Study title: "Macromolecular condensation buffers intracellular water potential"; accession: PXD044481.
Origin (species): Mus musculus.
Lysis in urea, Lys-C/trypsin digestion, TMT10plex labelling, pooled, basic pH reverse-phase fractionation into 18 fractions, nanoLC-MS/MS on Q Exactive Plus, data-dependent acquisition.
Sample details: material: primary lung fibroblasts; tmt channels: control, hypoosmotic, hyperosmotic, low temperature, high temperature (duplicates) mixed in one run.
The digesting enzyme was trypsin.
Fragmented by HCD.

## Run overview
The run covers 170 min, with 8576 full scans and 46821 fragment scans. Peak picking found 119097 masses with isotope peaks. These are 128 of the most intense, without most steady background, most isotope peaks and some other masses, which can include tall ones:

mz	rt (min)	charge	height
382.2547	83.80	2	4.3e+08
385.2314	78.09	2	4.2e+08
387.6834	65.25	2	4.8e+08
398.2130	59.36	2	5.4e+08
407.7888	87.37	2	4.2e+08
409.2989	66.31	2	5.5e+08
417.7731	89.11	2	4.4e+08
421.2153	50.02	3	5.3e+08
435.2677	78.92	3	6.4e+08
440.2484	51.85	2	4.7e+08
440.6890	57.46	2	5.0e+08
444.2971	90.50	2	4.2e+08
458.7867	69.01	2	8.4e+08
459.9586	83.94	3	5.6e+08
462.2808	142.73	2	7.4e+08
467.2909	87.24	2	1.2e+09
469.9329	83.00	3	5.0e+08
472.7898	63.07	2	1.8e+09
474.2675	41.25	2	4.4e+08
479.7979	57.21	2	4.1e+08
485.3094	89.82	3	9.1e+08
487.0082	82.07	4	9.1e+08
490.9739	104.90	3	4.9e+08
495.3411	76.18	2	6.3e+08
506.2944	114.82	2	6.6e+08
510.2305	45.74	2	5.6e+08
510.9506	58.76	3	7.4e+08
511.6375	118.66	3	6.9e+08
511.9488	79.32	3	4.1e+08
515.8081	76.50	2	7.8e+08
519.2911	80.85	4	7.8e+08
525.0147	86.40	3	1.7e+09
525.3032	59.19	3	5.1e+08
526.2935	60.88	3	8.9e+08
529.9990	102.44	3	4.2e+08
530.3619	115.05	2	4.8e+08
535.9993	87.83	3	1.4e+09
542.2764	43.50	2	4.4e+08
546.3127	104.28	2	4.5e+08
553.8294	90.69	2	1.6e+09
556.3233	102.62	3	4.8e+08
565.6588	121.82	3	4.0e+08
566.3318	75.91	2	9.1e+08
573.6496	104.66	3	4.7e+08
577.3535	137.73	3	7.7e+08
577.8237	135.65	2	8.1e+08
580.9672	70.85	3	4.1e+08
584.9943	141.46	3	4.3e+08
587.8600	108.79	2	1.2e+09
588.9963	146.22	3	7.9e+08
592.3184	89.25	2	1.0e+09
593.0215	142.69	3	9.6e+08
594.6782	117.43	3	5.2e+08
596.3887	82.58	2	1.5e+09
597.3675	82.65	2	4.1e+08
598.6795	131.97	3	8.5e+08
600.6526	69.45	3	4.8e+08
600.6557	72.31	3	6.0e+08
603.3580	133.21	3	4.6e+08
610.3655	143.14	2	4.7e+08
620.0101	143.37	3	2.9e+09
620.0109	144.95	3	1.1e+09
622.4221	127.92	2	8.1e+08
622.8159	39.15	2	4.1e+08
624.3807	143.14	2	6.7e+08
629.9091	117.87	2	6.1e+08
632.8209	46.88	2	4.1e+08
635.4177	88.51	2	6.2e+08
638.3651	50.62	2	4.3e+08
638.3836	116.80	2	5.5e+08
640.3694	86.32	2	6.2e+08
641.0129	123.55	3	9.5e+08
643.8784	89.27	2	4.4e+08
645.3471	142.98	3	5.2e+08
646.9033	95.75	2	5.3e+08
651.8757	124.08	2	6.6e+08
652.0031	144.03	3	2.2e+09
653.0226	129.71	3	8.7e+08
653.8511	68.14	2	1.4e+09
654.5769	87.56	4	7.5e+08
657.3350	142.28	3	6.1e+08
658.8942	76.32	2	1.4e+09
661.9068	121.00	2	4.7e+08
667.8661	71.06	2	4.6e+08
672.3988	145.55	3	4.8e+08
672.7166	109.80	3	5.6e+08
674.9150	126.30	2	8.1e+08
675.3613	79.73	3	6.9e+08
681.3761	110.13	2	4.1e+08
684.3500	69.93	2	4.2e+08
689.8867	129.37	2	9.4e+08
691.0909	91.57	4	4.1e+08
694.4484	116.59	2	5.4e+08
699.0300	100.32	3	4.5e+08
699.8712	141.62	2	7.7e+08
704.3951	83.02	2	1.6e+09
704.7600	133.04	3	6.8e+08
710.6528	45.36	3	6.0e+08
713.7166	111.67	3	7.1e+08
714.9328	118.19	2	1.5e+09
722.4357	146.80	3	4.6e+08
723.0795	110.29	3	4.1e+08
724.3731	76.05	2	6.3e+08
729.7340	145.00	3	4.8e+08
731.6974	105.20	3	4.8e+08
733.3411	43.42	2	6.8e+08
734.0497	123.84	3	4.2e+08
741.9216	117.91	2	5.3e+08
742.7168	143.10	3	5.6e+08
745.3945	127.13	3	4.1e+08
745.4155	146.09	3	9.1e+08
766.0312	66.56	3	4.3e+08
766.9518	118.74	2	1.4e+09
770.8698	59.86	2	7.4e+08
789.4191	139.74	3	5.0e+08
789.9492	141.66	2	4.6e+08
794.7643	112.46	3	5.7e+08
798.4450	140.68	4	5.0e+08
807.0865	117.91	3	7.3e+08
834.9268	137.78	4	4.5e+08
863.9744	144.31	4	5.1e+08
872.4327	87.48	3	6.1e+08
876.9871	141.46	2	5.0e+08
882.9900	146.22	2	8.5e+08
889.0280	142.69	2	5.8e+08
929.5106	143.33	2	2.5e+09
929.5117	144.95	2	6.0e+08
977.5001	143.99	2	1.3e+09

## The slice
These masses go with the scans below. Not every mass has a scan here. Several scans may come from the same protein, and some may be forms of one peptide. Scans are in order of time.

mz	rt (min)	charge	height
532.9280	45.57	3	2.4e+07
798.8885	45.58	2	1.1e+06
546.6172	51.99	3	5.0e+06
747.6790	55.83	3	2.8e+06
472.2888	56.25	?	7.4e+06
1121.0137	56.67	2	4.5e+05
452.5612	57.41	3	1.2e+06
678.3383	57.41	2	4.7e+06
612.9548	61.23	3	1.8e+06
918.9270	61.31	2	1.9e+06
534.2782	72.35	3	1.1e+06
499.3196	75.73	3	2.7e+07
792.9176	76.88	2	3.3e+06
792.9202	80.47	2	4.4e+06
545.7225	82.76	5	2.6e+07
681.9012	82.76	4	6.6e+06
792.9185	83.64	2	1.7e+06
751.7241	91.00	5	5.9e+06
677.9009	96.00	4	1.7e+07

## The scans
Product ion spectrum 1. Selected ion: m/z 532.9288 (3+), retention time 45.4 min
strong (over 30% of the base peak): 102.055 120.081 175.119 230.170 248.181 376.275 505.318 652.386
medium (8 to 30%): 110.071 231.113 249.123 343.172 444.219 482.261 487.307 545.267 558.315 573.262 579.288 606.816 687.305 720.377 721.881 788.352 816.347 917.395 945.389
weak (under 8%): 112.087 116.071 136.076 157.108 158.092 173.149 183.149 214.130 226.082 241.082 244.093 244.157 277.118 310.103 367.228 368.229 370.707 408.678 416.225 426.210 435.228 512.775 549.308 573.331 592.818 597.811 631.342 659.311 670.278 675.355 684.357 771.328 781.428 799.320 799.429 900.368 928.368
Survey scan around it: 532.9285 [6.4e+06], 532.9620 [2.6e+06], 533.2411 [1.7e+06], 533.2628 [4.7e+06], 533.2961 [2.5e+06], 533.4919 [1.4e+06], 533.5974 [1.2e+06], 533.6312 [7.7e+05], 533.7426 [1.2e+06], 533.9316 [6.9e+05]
Candidate peptides:
1. RGETENEEFEK(tmt) [99%]
Protein: Caldesmon 1 (Cald1, E9QA15)
Peaks accounted for: 376.275 y1; 505.318 y2; 652.386 y3; 781.428 y4; 214.130 b2; 343.172 b3; 444.219 b4; 573.262 b5; 687.305 b6; 816.347 b7; 408.678 b7++; 945.389 b8; 487.307 y2-H2O; 244.157 y2-H2O++; 426.210 b4-H2O; 670.278 b6-NH3; 799.320 b7-NH3; 928.368 b8-NH3; 416.225 a4; 545.267 a5; 659.311 a6; 788.352 a7; 917.395 a8; 226.082 internal-EN-H2O; 244.093 internal-EN; 249.123 internal-EF-CO; 277.118 internal-EF; 102.055 E immonium; 112.087 R-NH3 immonium; 120.081 F immonium; 230.170 tag ion

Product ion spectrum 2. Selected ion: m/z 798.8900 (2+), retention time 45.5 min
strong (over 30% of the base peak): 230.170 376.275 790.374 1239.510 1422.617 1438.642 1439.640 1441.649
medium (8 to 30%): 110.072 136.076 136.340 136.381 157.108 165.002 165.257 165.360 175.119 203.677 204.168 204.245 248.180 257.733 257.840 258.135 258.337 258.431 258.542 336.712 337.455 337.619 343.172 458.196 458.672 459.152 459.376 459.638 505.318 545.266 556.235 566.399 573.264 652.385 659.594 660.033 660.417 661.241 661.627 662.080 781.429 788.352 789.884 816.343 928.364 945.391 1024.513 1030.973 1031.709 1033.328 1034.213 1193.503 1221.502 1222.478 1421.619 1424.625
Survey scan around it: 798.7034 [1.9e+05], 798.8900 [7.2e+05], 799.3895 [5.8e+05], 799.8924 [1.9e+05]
Same neutral mass as scan 1, in a different charge state and at about the same time. Shared peaks include scan 1's b3, b5, b7, b8, y1, y2, y3 and y4.
Candidate peptides:
1. RGETENEEFEK(tmt) [99%]
Protein: Caldesmon 1 (Cald1, E9QA15)
Peaks accounted for: 376.275 y1; 505.318 y2; 652.385 y3; 781.429 y4; 1024.513 y6; 343.172 b3; 573.264 b5; 816.343 b7; 945.391 b8; 1221.502 b10; 556.235 b5-NH3; 928.364 b8-NH3; 545.266 a5; 788.352 a7; 1193.503 a10; 789.884 precursor-H2O++; 790.374 precursor-NH3++; 230.170 tag ion

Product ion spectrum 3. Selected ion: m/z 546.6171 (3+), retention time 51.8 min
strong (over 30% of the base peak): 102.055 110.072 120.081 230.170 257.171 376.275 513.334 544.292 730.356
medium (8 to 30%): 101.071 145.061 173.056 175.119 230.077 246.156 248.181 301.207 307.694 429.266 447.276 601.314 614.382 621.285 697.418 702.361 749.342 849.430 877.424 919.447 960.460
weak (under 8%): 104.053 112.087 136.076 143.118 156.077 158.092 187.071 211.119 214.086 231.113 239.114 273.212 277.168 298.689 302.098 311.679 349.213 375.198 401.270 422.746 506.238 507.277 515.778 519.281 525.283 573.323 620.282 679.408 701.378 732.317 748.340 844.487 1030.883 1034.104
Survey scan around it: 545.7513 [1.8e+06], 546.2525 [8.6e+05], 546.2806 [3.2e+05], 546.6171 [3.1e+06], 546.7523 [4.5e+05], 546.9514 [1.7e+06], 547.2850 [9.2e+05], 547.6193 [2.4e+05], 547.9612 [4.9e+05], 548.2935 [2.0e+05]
Candidate peptides:
1. (tmt)-AQN(deam)GEFM(ox)THK(tmt) [99%]
Protein: Caldesmon 1 (Cald1, E9QA15)
Peaks accounted for: 376.275 y1; 513.334 y2; 257.171 y2++; 614.382 y3; 307.694 y3++; 301.207 b1; 429.266 b2; 544.292 b3; 601.314 b4; 730.356 b5; 877.424 b6; 298.689 y3-H2O++; 697.418 y4-CH4SO; 844.487 y5-CH4SO; 960.460 b7-CH4SO; 273.212 a1; 401.270 a2; 702.361 a5; 849.430 a6; 525.283 precursor-CH4SO+++; 145.061 internal-N(deam)G-CO; 173.056 internal-N(deam)G; 187.071 internal-GE; 211.119 internal-TH-CO; 239.114 internal-TH; 302.098 internal-N(deam)GE; 101.071 Q immonium; 102.055 E immonium; 104.053 M immonium; 110.072 H immonium; 120.081 F immonium; 230.170 tag ion

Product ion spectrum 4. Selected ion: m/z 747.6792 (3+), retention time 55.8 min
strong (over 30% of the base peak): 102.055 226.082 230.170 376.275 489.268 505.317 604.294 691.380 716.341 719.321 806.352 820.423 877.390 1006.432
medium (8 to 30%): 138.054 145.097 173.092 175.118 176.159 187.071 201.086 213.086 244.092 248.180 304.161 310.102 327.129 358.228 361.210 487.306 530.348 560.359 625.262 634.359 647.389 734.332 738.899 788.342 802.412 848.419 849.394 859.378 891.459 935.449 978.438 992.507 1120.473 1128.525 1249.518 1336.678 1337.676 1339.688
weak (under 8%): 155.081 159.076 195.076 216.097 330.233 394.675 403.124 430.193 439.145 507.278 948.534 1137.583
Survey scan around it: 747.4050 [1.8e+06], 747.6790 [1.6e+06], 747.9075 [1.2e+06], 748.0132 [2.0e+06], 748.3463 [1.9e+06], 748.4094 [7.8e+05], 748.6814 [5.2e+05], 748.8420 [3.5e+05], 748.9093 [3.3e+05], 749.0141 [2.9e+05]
Candidate peptides:
1. (tmt)-MQN(deam)DSAENETAEGEEK(tmt) [98%]
Protein: Caldesmon 1 (Cald1, E9QA15)
Peaks accounted for: 376.275 y1; 505.317 y2; 634.359 y3; 691.380 y4; 820.423 y5; 891.459 y6; 992.507 y7; 361.210 b1; 489.268 b2; 604.294 b3; 719.321 b4; 806.352 b5; 877.390 b6; 1006.432 b7; 1120.473 b8; 1249.518 b9; 487.306 y2-H2O; 802.412 y5-H2O; 788.342 b5-H2O; 859.378 b6-H2O; 849.394 a6; 978.438 a7; 145.097 internal-TA-CO; 155.081 internal-TA-H2O; 159.076 internal-SA; 173.092 internal-TA; 187.071 internal-EG; 201.086 internal-AE; 216.097 internal-QN(deam)-CO; 244.092 internal-QN(deam); 102.055 E immonium; 230.170 tag ion

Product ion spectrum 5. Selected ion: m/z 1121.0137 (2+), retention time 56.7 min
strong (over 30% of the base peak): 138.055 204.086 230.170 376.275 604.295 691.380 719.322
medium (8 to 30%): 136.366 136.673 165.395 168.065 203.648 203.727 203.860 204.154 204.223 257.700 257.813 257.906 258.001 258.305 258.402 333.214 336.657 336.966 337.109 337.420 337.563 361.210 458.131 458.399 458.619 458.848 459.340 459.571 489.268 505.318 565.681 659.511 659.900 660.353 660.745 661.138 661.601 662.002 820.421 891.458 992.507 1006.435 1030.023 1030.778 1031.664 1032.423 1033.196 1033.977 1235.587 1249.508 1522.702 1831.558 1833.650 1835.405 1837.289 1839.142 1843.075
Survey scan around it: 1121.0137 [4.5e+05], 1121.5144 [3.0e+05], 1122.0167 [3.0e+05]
The same neutral mass as scan 4, in a different charge state. Shared peaks include that scan's b7, b9, y1, y2, y4, y5, y6 and y7.
Candidate peptides:
1. (tmt)-MQN(deam)DSAENETAEGEEK(tmt) [99%]
Protein: Caldesmon 1 (Cald1, E9QA15)
Peaks accounted for: 376.275 y1; 505.318 y2; 691.380 y4; 820.421 y5; 891.458 y6; 992.507 y7; 1235.587 y9; 1522.702 y12; 361.210 b1; 489.268 b2; 604.295 b3; 719.322 b4; 1006.435 b7; 1249.508 b9; 333.214 a1; 230.170 tag ion

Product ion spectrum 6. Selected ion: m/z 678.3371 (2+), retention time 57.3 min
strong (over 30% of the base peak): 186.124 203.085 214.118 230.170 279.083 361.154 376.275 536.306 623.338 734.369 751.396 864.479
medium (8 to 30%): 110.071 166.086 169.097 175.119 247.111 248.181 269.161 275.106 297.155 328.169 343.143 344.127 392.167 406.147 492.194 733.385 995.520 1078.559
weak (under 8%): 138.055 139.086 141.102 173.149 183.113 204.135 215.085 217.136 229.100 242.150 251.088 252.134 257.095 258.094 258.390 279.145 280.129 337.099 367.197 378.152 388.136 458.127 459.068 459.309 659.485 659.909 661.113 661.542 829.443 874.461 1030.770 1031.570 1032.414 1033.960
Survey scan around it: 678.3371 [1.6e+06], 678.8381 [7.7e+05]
Candidate peptides:
1. NVM(ox)MIQSC(cam)K(tmt) [99%]
Protein: CCN family member 1 (Ccn1, P18406)
Peaks accounted for: 376.275 y1; 536.306 y2; 623.338 y3; 751.396 y4; 864.479 y5; 995.520 y6; 214.118 b2; 361.154 b3; 492.194 b4; 733.385 y4-H2O; 734.369 y4-NH3; 367.197 y4-H2O++; 1078.559 y7-CH4SO; 297.155 b3-CH4SO; 343.143 b3-H2O; 344.127 b3-NH3; 186.124 a2; 242.150 internal-IQ; 247.111 internal-VM(ox); 251.088 internal-M(ox)M-CO; 279.083 internal-M(ox)M; 378.152 internal-VM(ox)M; 392.167 internal-M(ox)MI; 230.170 tag ion

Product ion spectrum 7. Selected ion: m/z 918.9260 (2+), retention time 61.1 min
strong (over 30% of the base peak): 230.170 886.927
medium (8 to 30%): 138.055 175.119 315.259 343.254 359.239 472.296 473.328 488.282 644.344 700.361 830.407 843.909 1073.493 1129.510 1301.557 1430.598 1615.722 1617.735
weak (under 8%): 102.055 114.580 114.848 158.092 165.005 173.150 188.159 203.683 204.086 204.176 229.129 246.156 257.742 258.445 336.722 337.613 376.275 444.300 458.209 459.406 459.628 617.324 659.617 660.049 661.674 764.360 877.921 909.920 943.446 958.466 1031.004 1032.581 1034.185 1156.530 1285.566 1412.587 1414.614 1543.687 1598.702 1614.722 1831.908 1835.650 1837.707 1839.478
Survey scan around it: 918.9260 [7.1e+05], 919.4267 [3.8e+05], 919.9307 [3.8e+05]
Candidate peptides:
1. (tmt)-IEGDGEQDM(ox)EEIAR [99%]
Protein: Caldesmon 1 (Cald1, E9QA15)
Peaks accounted for: 175.119 y1; 246.156 y2; 359.239 y3; 488.282 y4; 617.324 y5; 764.360 y6; 343.254 b1; 472.296 b2; 644.344 b4; 830.407 b6; 958.466 b7; 1073.493 b8; 158.092 y1-NH3; 229.129 y2-NH3; 700.361 y6-CH4SO; 943.446 y8-CH4SO; 1129.510 y10-CH4SO; 1301.557 y12-CH4SO; 1430.598 y13-CH4SO; 1156.530 b9-CH4SO; 1285.566 b10-CH4SO; 1414.614 b11-CH4SO; 315.259 a1; 444.300 a2; 886.927 precursor-CH4SO++; 909.920 precursor-H2O++; 102.055 E immonium; 230.170 tag ion

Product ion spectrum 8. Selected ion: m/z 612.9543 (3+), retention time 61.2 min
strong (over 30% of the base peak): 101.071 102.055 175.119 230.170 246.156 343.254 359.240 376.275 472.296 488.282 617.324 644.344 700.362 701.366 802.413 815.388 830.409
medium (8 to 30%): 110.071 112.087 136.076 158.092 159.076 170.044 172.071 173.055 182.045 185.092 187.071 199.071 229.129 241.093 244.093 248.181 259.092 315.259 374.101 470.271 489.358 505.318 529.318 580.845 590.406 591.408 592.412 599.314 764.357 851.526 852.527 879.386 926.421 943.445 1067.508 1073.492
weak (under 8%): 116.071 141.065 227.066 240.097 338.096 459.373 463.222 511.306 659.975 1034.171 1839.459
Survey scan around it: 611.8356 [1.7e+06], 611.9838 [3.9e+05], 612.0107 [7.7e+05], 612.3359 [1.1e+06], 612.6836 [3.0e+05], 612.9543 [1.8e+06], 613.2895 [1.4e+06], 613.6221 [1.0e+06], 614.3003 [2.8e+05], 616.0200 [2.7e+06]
The same neutral mass as scan 7, at another charge and at about the same time. Shared peaks include that scan's b6, b8, y1, y2, y3, y4, y5 and y6.
Candidate peptides:
1. (tmt)-IEGDGEQDM(ox)EEIAR [99%]
Protein: Caldesmon 1 (Cald1, E9QA15)
Peaks accounted for: 175.119 y1; 246.156 y2; 359.240 y3; 488.282 y4; 617.324 y5; 764.357 y6; 879.386 y7; 343.254 b1; 472.296 b2; 529.318 b3; 644.344 b4; 701.366 b5; 830.409 b6; 1073.492 b8; 158.092 y1-NH3; 229.129 y2-NH3; 470.271 y4-H2O; 599.314 y5-H2O; 700.362 y6-CH4SO; 815.388 y7-CH4SO; 943.445 y8-CH4SO; 511.306 b3-H2O; 315.259 a1; 802.413 a6; 159.076 internal-EG-CO; 173.055 internal-GD; 187.071 internal-EG; 244.093 internal-QD; 259.092 internal-EE; 101.071 Q immonium; 102.055 E immonium; 112.087 R-NH3 immonium; 230.170 tag ion

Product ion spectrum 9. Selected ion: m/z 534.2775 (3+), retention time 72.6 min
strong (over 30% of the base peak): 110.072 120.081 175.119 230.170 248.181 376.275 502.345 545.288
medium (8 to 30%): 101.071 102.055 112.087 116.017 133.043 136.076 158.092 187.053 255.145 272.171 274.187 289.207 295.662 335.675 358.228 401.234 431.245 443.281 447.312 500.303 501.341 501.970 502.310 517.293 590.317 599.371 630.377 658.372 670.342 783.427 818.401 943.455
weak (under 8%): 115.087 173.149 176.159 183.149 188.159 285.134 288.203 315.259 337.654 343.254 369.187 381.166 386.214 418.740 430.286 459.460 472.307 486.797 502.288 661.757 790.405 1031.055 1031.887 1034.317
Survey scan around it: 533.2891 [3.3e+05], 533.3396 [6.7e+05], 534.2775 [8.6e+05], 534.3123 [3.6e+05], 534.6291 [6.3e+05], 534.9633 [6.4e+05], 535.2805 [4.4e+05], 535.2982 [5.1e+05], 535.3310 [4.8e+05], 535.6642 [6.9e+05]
Candidate peptides:
1. (tmt)-NVM(ox)M(ox)IQSC(cam)K(tmt) [40%]
2. another sequence or form [60%]
Protein: CCN family member 1 (Ccn1, P18406), if the peptide is right
Peaks accounted for: 376.275 y1; 443.281 b2; 590.317 b3; 101.071 Q immonium; 133.043 C(cam) immonium; 230.170 tag ion

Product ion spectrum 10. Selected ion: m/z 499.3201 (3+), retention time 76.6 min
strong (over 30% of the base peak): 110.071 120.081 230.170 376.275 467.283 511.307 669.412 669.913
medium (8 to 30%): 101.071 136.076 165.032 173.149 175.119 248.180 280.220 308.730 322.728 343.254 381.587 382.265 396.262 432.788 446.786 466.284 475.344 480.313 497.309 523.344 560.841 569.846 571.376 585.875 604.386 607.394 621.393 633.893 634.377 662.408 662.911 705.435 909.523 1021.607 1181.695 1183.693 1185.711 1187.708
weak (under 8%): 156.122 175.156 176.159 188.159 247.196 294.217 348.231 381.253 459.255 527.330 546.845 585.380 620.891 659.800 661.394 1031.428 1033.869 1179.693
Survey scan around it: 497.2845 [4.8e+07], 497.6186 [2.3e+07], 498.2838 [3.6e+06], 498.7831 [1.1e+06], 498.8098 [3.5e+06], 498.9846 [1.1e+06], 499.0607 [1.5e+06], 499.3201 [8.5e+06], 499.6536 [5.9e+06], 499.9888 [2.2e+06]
Candidate peptides:
1. (tmt)-K(tmt)GFTEVK(tmt) [99%]
Protein: Caldesmon 1 (Cald1, E9QA15)
Peaks accounted for: 376.275 y1; 475.344 y2; 604.386 y3; 705.435 y4; 909.523 y6; 294.217 b1++; 322.728 b2++; 396.262 b3++; 446.786 b4++; 1021.607 b5; 511.307 b5++; 560.841 b6++; 120.081 F immonium; 230.170 tag ion

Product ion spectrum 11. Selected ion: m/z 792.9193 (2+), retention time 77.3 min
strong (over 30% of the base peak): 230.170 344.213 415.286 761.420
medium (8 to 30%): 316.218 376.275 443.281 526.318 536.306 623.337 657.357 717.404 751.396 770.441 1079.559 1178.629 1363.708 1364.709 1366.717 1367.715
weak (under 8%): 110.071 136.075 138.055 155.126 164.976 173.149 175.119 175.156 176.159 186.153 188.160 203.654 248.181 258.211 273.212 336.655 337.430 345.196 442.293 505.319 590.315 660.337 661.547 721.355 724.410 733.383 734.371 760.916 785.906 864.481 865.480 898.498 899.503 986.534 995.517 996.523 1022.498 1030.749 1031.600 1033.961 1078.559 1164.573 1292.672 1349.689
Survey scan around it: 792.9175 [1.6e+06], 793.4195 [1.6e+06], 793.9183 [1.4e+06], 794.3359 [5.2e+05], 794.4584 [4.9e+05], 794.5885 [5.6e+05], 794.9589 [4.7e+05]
Compared with scan 6, this peptide measures about 229.16 Da heavier. Recurring here: scan 6's y1, y2, y3, y4, y5 and y6. Moved by the same mass: that scan's b2 to 443.281, b3 to 590.315, b4 to 721.355.
Candidate peptides:
1. (tmt)-NVM(ox)MIQSC(cam)K(tmt) [99%]
Protein: CCN family member 1 (Ccn1, P18406)
Peaks accounted for: 376.275 y1; 536.306 y2; 623.337 y3; 751.396 y4; 864.481 y5; 995.517 y6; 344.213 b1; 443.281 b2; 590.315 b3; 721.355 b4; 733.383 y4-H2O; 734.371 y4-NH3; 1078.559 y7-CH4SO; 526.318 b3-CH4SO; 657.357 b4-CH4SO; 770.441 b5-CH4SO; 898.498 b6-CH4SO; 316.218 a1; 415.286 a2; 760.916 precursor-CH4SO++; 230.170 tag ion; 865.480 y5 M+1

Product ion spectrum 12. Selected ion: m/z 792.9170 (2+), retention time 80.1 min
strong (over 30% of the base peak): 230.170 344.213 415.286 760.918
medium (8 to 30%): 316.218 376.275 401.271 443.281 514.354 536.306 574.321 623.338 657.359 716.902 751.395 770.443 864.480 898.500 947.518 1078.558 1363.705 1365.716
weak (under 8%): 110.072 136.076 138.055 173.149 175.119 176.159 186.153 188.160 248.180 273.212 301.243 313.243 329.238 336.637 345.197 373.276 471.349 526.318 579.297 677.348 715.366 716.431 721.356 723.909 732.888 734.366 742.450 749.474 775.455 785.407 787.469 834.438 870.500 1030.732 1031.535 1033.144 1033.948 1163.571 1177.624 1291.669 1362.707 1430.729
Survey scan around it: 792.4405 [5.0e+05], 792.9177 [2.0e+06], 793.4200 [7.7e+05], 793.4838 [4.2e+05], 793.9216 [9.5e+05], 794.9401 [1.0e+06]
The same precursor as scan 11, but 3 min later. A modification may sit on another residue here, which would move the fragments between the two sites. Shared peaks include that scan's b1, b2, b4, y1, y2, y3, y4 and y5.
Candidate peptides:
1. (tmt)-NVMM(ox)IQSC(cam)K(tmt) [99%]
Protein: CCN family member 1 (Ccn1, P18406)
Peaks accounted for: 376.275 y1; 536.306 y2; 623.338 y3; 751.395 y4; 864.480 y5; 344.213 b1; 443.281 b2; 574.321 b3; 721.356 b4; 834.438 b5; 734.366 y4-NH3; 947.518 y6-CH4SO; 1078.558 y7-CH4SO; 1177.624 y8-CH4SO; 657.359 b4-CH4SO; 770.443 b5-CH4SO; 898.500 b6-CH4SO; 316.218 a1; 415.286 a2; 760.918 precursor-CH4SO++; 230.170 tag ion

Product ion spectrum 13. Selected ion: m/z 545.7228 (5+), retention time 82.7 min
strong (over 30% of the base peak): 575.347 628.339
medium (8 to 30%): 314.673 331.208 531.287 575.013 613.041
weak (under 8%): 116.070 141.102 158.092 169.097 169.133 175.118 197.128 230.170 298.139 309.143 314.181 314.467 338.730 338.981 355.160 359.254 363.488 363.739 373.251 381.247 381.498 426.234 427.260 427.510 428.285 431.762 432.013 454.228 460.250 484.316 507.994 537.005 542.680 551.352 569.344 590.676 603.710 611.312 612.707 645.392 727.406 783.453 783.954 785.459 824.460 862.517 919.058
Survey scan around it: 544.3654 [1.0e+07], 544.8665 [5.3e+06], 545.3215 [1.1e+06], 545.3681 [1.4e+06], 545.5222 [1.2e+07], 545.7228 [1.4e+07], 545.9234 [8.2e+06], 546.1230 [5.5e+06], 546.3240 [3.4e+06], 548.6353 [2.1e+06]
Candidate peptides:
1. (tmt)-ASK(tmt)PM(ox)K(tmt)PAASDLPVPAEGVR [90%]
Protein: Caldesmon 1 (Cald1, E9QA15)
Peaks accounted for: 175.118 y1; 331.208 y3; 460.250 y4; 531.287 y5; 628.339 y6; 314.673 y6++; 727.406 y7; 824.460 y8; 373.251 b3++; 158.092 y1-NH3; 314.181 y3-NH3; 611.312 y6-NH3; 298.139 internal-PAE; 355.160 internal-PAEG; 454.228 internal-PAEGV; 230.170 tag ion

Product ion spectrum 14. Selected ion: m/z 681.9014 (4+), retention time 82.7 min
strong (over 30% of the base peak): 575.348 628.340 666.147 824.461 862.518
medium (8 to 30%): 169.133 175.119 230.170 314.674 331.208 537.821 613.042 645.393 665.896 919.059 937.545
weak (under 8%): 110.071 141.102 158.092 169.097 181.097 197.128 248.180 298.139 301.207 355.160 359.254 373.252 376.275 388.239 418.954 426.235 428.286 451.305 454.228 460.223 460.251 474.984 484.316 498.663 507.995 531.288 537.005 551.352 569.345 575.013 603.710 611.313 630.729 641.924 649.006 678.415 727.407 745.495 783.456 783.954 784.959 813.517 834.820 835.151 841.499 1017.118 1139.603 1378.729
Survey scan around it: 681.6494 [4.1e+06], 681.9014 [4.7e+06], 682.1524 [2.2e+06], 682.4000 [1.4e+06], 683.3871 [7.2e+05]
Same neutral mass as scan 13, at another charge and at about the same time. Recurring here: scan 13's y1, y3, y4, y5, y6, y6++, y7 and y8.
Candidate peptides:
1. (tmt)-ASK(tmt)PM(ox)K(tmt)PAASDLPVPAEGVR [90%]
Protein: Caldesmon 1 (Cald1, E9QA15)
Peaks accounted for: 175.119 y1; 331.208 y3; 460.251 y4; 531.288 y5; 628.340 y6; 314.674 y6++; 727.407 y7; 824.461 y8; 937.545 y9; 1139.603 y11; 1378.729 y14; 301.207 b1; 388.239 b2; 745.495 b3; 373.252 b3++; 158.092 y1-NH3; 611.313 y6-NH3; 665.896 precursor-CH4SO++++; 298.139 internal-PAE; 355.160 internal-PAEG; 454.228 internal-PAEGV; 230.170 tag ion; 666.147 precursor-CH4SO++++ M+1

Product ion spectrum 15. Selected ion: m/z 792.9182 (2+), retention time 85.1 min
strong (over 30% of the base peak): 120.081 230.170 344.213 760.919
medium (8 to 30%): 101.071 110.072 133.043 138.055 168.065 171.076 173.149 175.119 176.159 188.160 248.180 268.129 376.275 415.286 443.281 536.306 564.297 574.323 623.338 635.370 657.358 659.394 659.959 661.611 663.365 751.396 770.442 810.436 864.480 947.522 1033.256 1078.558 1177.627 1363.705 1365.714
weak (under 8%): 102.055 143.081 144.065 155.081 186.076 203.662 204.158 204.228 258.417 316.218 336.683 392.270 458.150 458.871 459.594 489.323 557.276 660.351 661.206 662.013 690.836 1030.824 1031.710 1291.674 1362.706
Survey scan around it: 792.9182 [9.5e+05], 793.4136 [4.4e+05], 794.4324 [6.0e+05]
The same precursor as scan 11, but 8 min later. A modification may sit on another residue here, which would move the fragments between the two sites. Shared peaks include scan 11's b1, b2, y1, y2, y3, y4 and y5.
Candidate peptides:
1. (tmt)-NVMM(ox)IQSC(cam)K(tmt) [98%]
Protein: CCN family member 1 (Ccn1, P18406)
Peaks accounted for: 376.275 y1; 536.306 y2; 623.338 y3; 751.396 y4; 864.480 y5; 344.213 b1; 443.281 b2; 574.323 b3; 947.522 y6-CH4SO; 1078.558 y7-CH4SO; 1177.627 y8-CH4SO; 657.358 b4-CH4SO; 770.442 b5-CH4SO; 316.218 a1; 415.286 a2; 760.919 precursor-CH4SO++; 101.071 Q immonium; 133.043 C(cam) immonium; 230.170 tag ion

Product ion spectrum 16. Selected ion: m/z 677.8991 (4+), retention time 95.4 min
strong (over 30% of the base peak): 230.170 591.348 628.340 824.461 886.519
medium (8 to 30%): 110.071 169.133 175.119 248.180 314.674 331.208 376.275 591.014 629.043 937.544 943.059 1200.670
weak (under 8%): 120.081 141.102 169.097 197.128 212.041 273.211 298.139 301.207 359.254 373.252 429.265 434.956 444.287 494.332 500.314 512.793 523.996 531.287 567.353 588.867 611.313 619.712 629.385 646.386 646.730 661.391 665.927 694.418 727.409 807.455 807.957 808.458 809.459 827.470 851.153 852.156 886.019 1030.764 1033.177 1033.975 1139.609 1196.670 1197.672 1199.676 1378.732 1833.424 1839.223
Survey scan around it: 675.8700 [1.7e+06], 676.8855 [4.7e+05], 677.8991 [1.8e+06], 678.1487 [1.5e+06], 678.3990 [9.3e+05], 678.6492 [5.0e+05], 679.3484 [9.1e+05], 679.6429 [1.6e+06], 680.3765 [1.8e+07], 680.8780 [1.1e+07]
Compared with scan 14, the neutral mass is about 16.01 Da lighter. Shared peaks include scan 14's y5, y6, y6++, y7, y8, y9, y11 and y14.
Candidate peptides:
1. (tmt)-ASK(tmt)PMK(tmt)PAASDLPVPAEGVR [99%]
Protein: Caldesmon 1 (Cald1, E9QA15)
Peaks accounted for: 175.119 y1; 331.208 y3; 531.287 y5; 628.340 y6; 314.674 y6++; 727.409 y7; 824.461 y8; 937.544 y9; 1139.609 y11; 1378.732 y14; 301.207 b1; 373.252 b3++; 665.927 b6++; 444.287 b6+++; 500.314 b8+++; 523.996 b9+++; 886.519 b11++; 591.348 b11+++; 943.059 b12++; 629.043 b12+++; 661.391 b13+++; 694.418 b14+++; 611.313 y6-NH3; 273.211 a1; 141.102 internal-PA-CO; 169.097 internal-PA; 169.133 internal-PV-CO; 197.128 internal-PV; 298.139 internal-PAE; 230.170 tag ion

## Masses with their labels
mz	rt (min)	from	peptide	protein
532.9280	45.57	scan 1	RGETENEEFEK(tmt)	Cald1
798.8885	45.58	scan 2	RGETENEEFEK(tmt)	Cald1
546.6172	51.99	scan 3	(tmt)-AQN(deam)GEFM(ox)THK(tmt)	Cald1
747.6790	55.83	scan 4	(tmt)-MQN(deam)DSAENETAEGEEK(tmt)	Cald1
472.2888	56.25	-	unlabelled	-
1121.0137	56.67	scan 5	(tmt)-MQN(deam)DSAENETAEGEEK(tmt)	Cald1
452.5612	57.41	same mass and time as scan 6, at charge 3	NVM(ox)MIQSC(cam)K(tmt)	Ccn1
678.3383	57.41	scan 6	NVM(ox)MIQSC(cam)K(tmt)	Ccn1
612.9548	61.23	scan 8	(tmt)-IEGDGEQDM(ox)EEIAR	Cald1
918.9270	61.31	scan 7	(tmt)-IEGDGEQDM(ox)EEIAR	Cald1
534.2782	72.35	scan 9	(tmt)-NVM(ox)M(ox)IQSC(cam)K(tmt) (only a guess)	Ccn1, if the peptide is right
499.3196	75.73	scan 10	(tmt)-K(tmt)GFTEVK(tmt)	Cald1
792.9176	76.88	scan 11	(tmt)-NVM(ox)MIQSC(cam)K(tmt)	Ccn1
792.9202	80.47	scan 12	(tmt)-NVMM(ox)IQSC(cam)K(tmt)	Ccn1
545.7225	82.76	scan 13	(tmt)-ASK(tmt)PM(ox)K(tmt)PAASDLPVPAEGVR	Cald1
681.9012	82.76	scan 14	(tmt)-ASK(tmt)PM(ox)K(tmt)PAASDLPVPAEGVR	Cald1
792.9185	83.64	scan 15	(tmt)-NVMM(ox)IQSC(cam)K(tmt)	Ccn1
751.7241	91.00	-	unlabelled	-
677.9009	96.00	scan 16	(tmt)-ASK(tmt)PMK(tmt)PAASDLPVPAEGVR	Cald1

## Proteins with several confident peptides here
- Scans 1, 2, 3, 4, 5, 7, 8, 10, 13, 14 and 16: 6 peptides of Caldesmon 1 (Cald1, E9QA15). These scans cover residues 137-152, 238-251, 463-479, 519-529 and 666-685 of its 768 residues.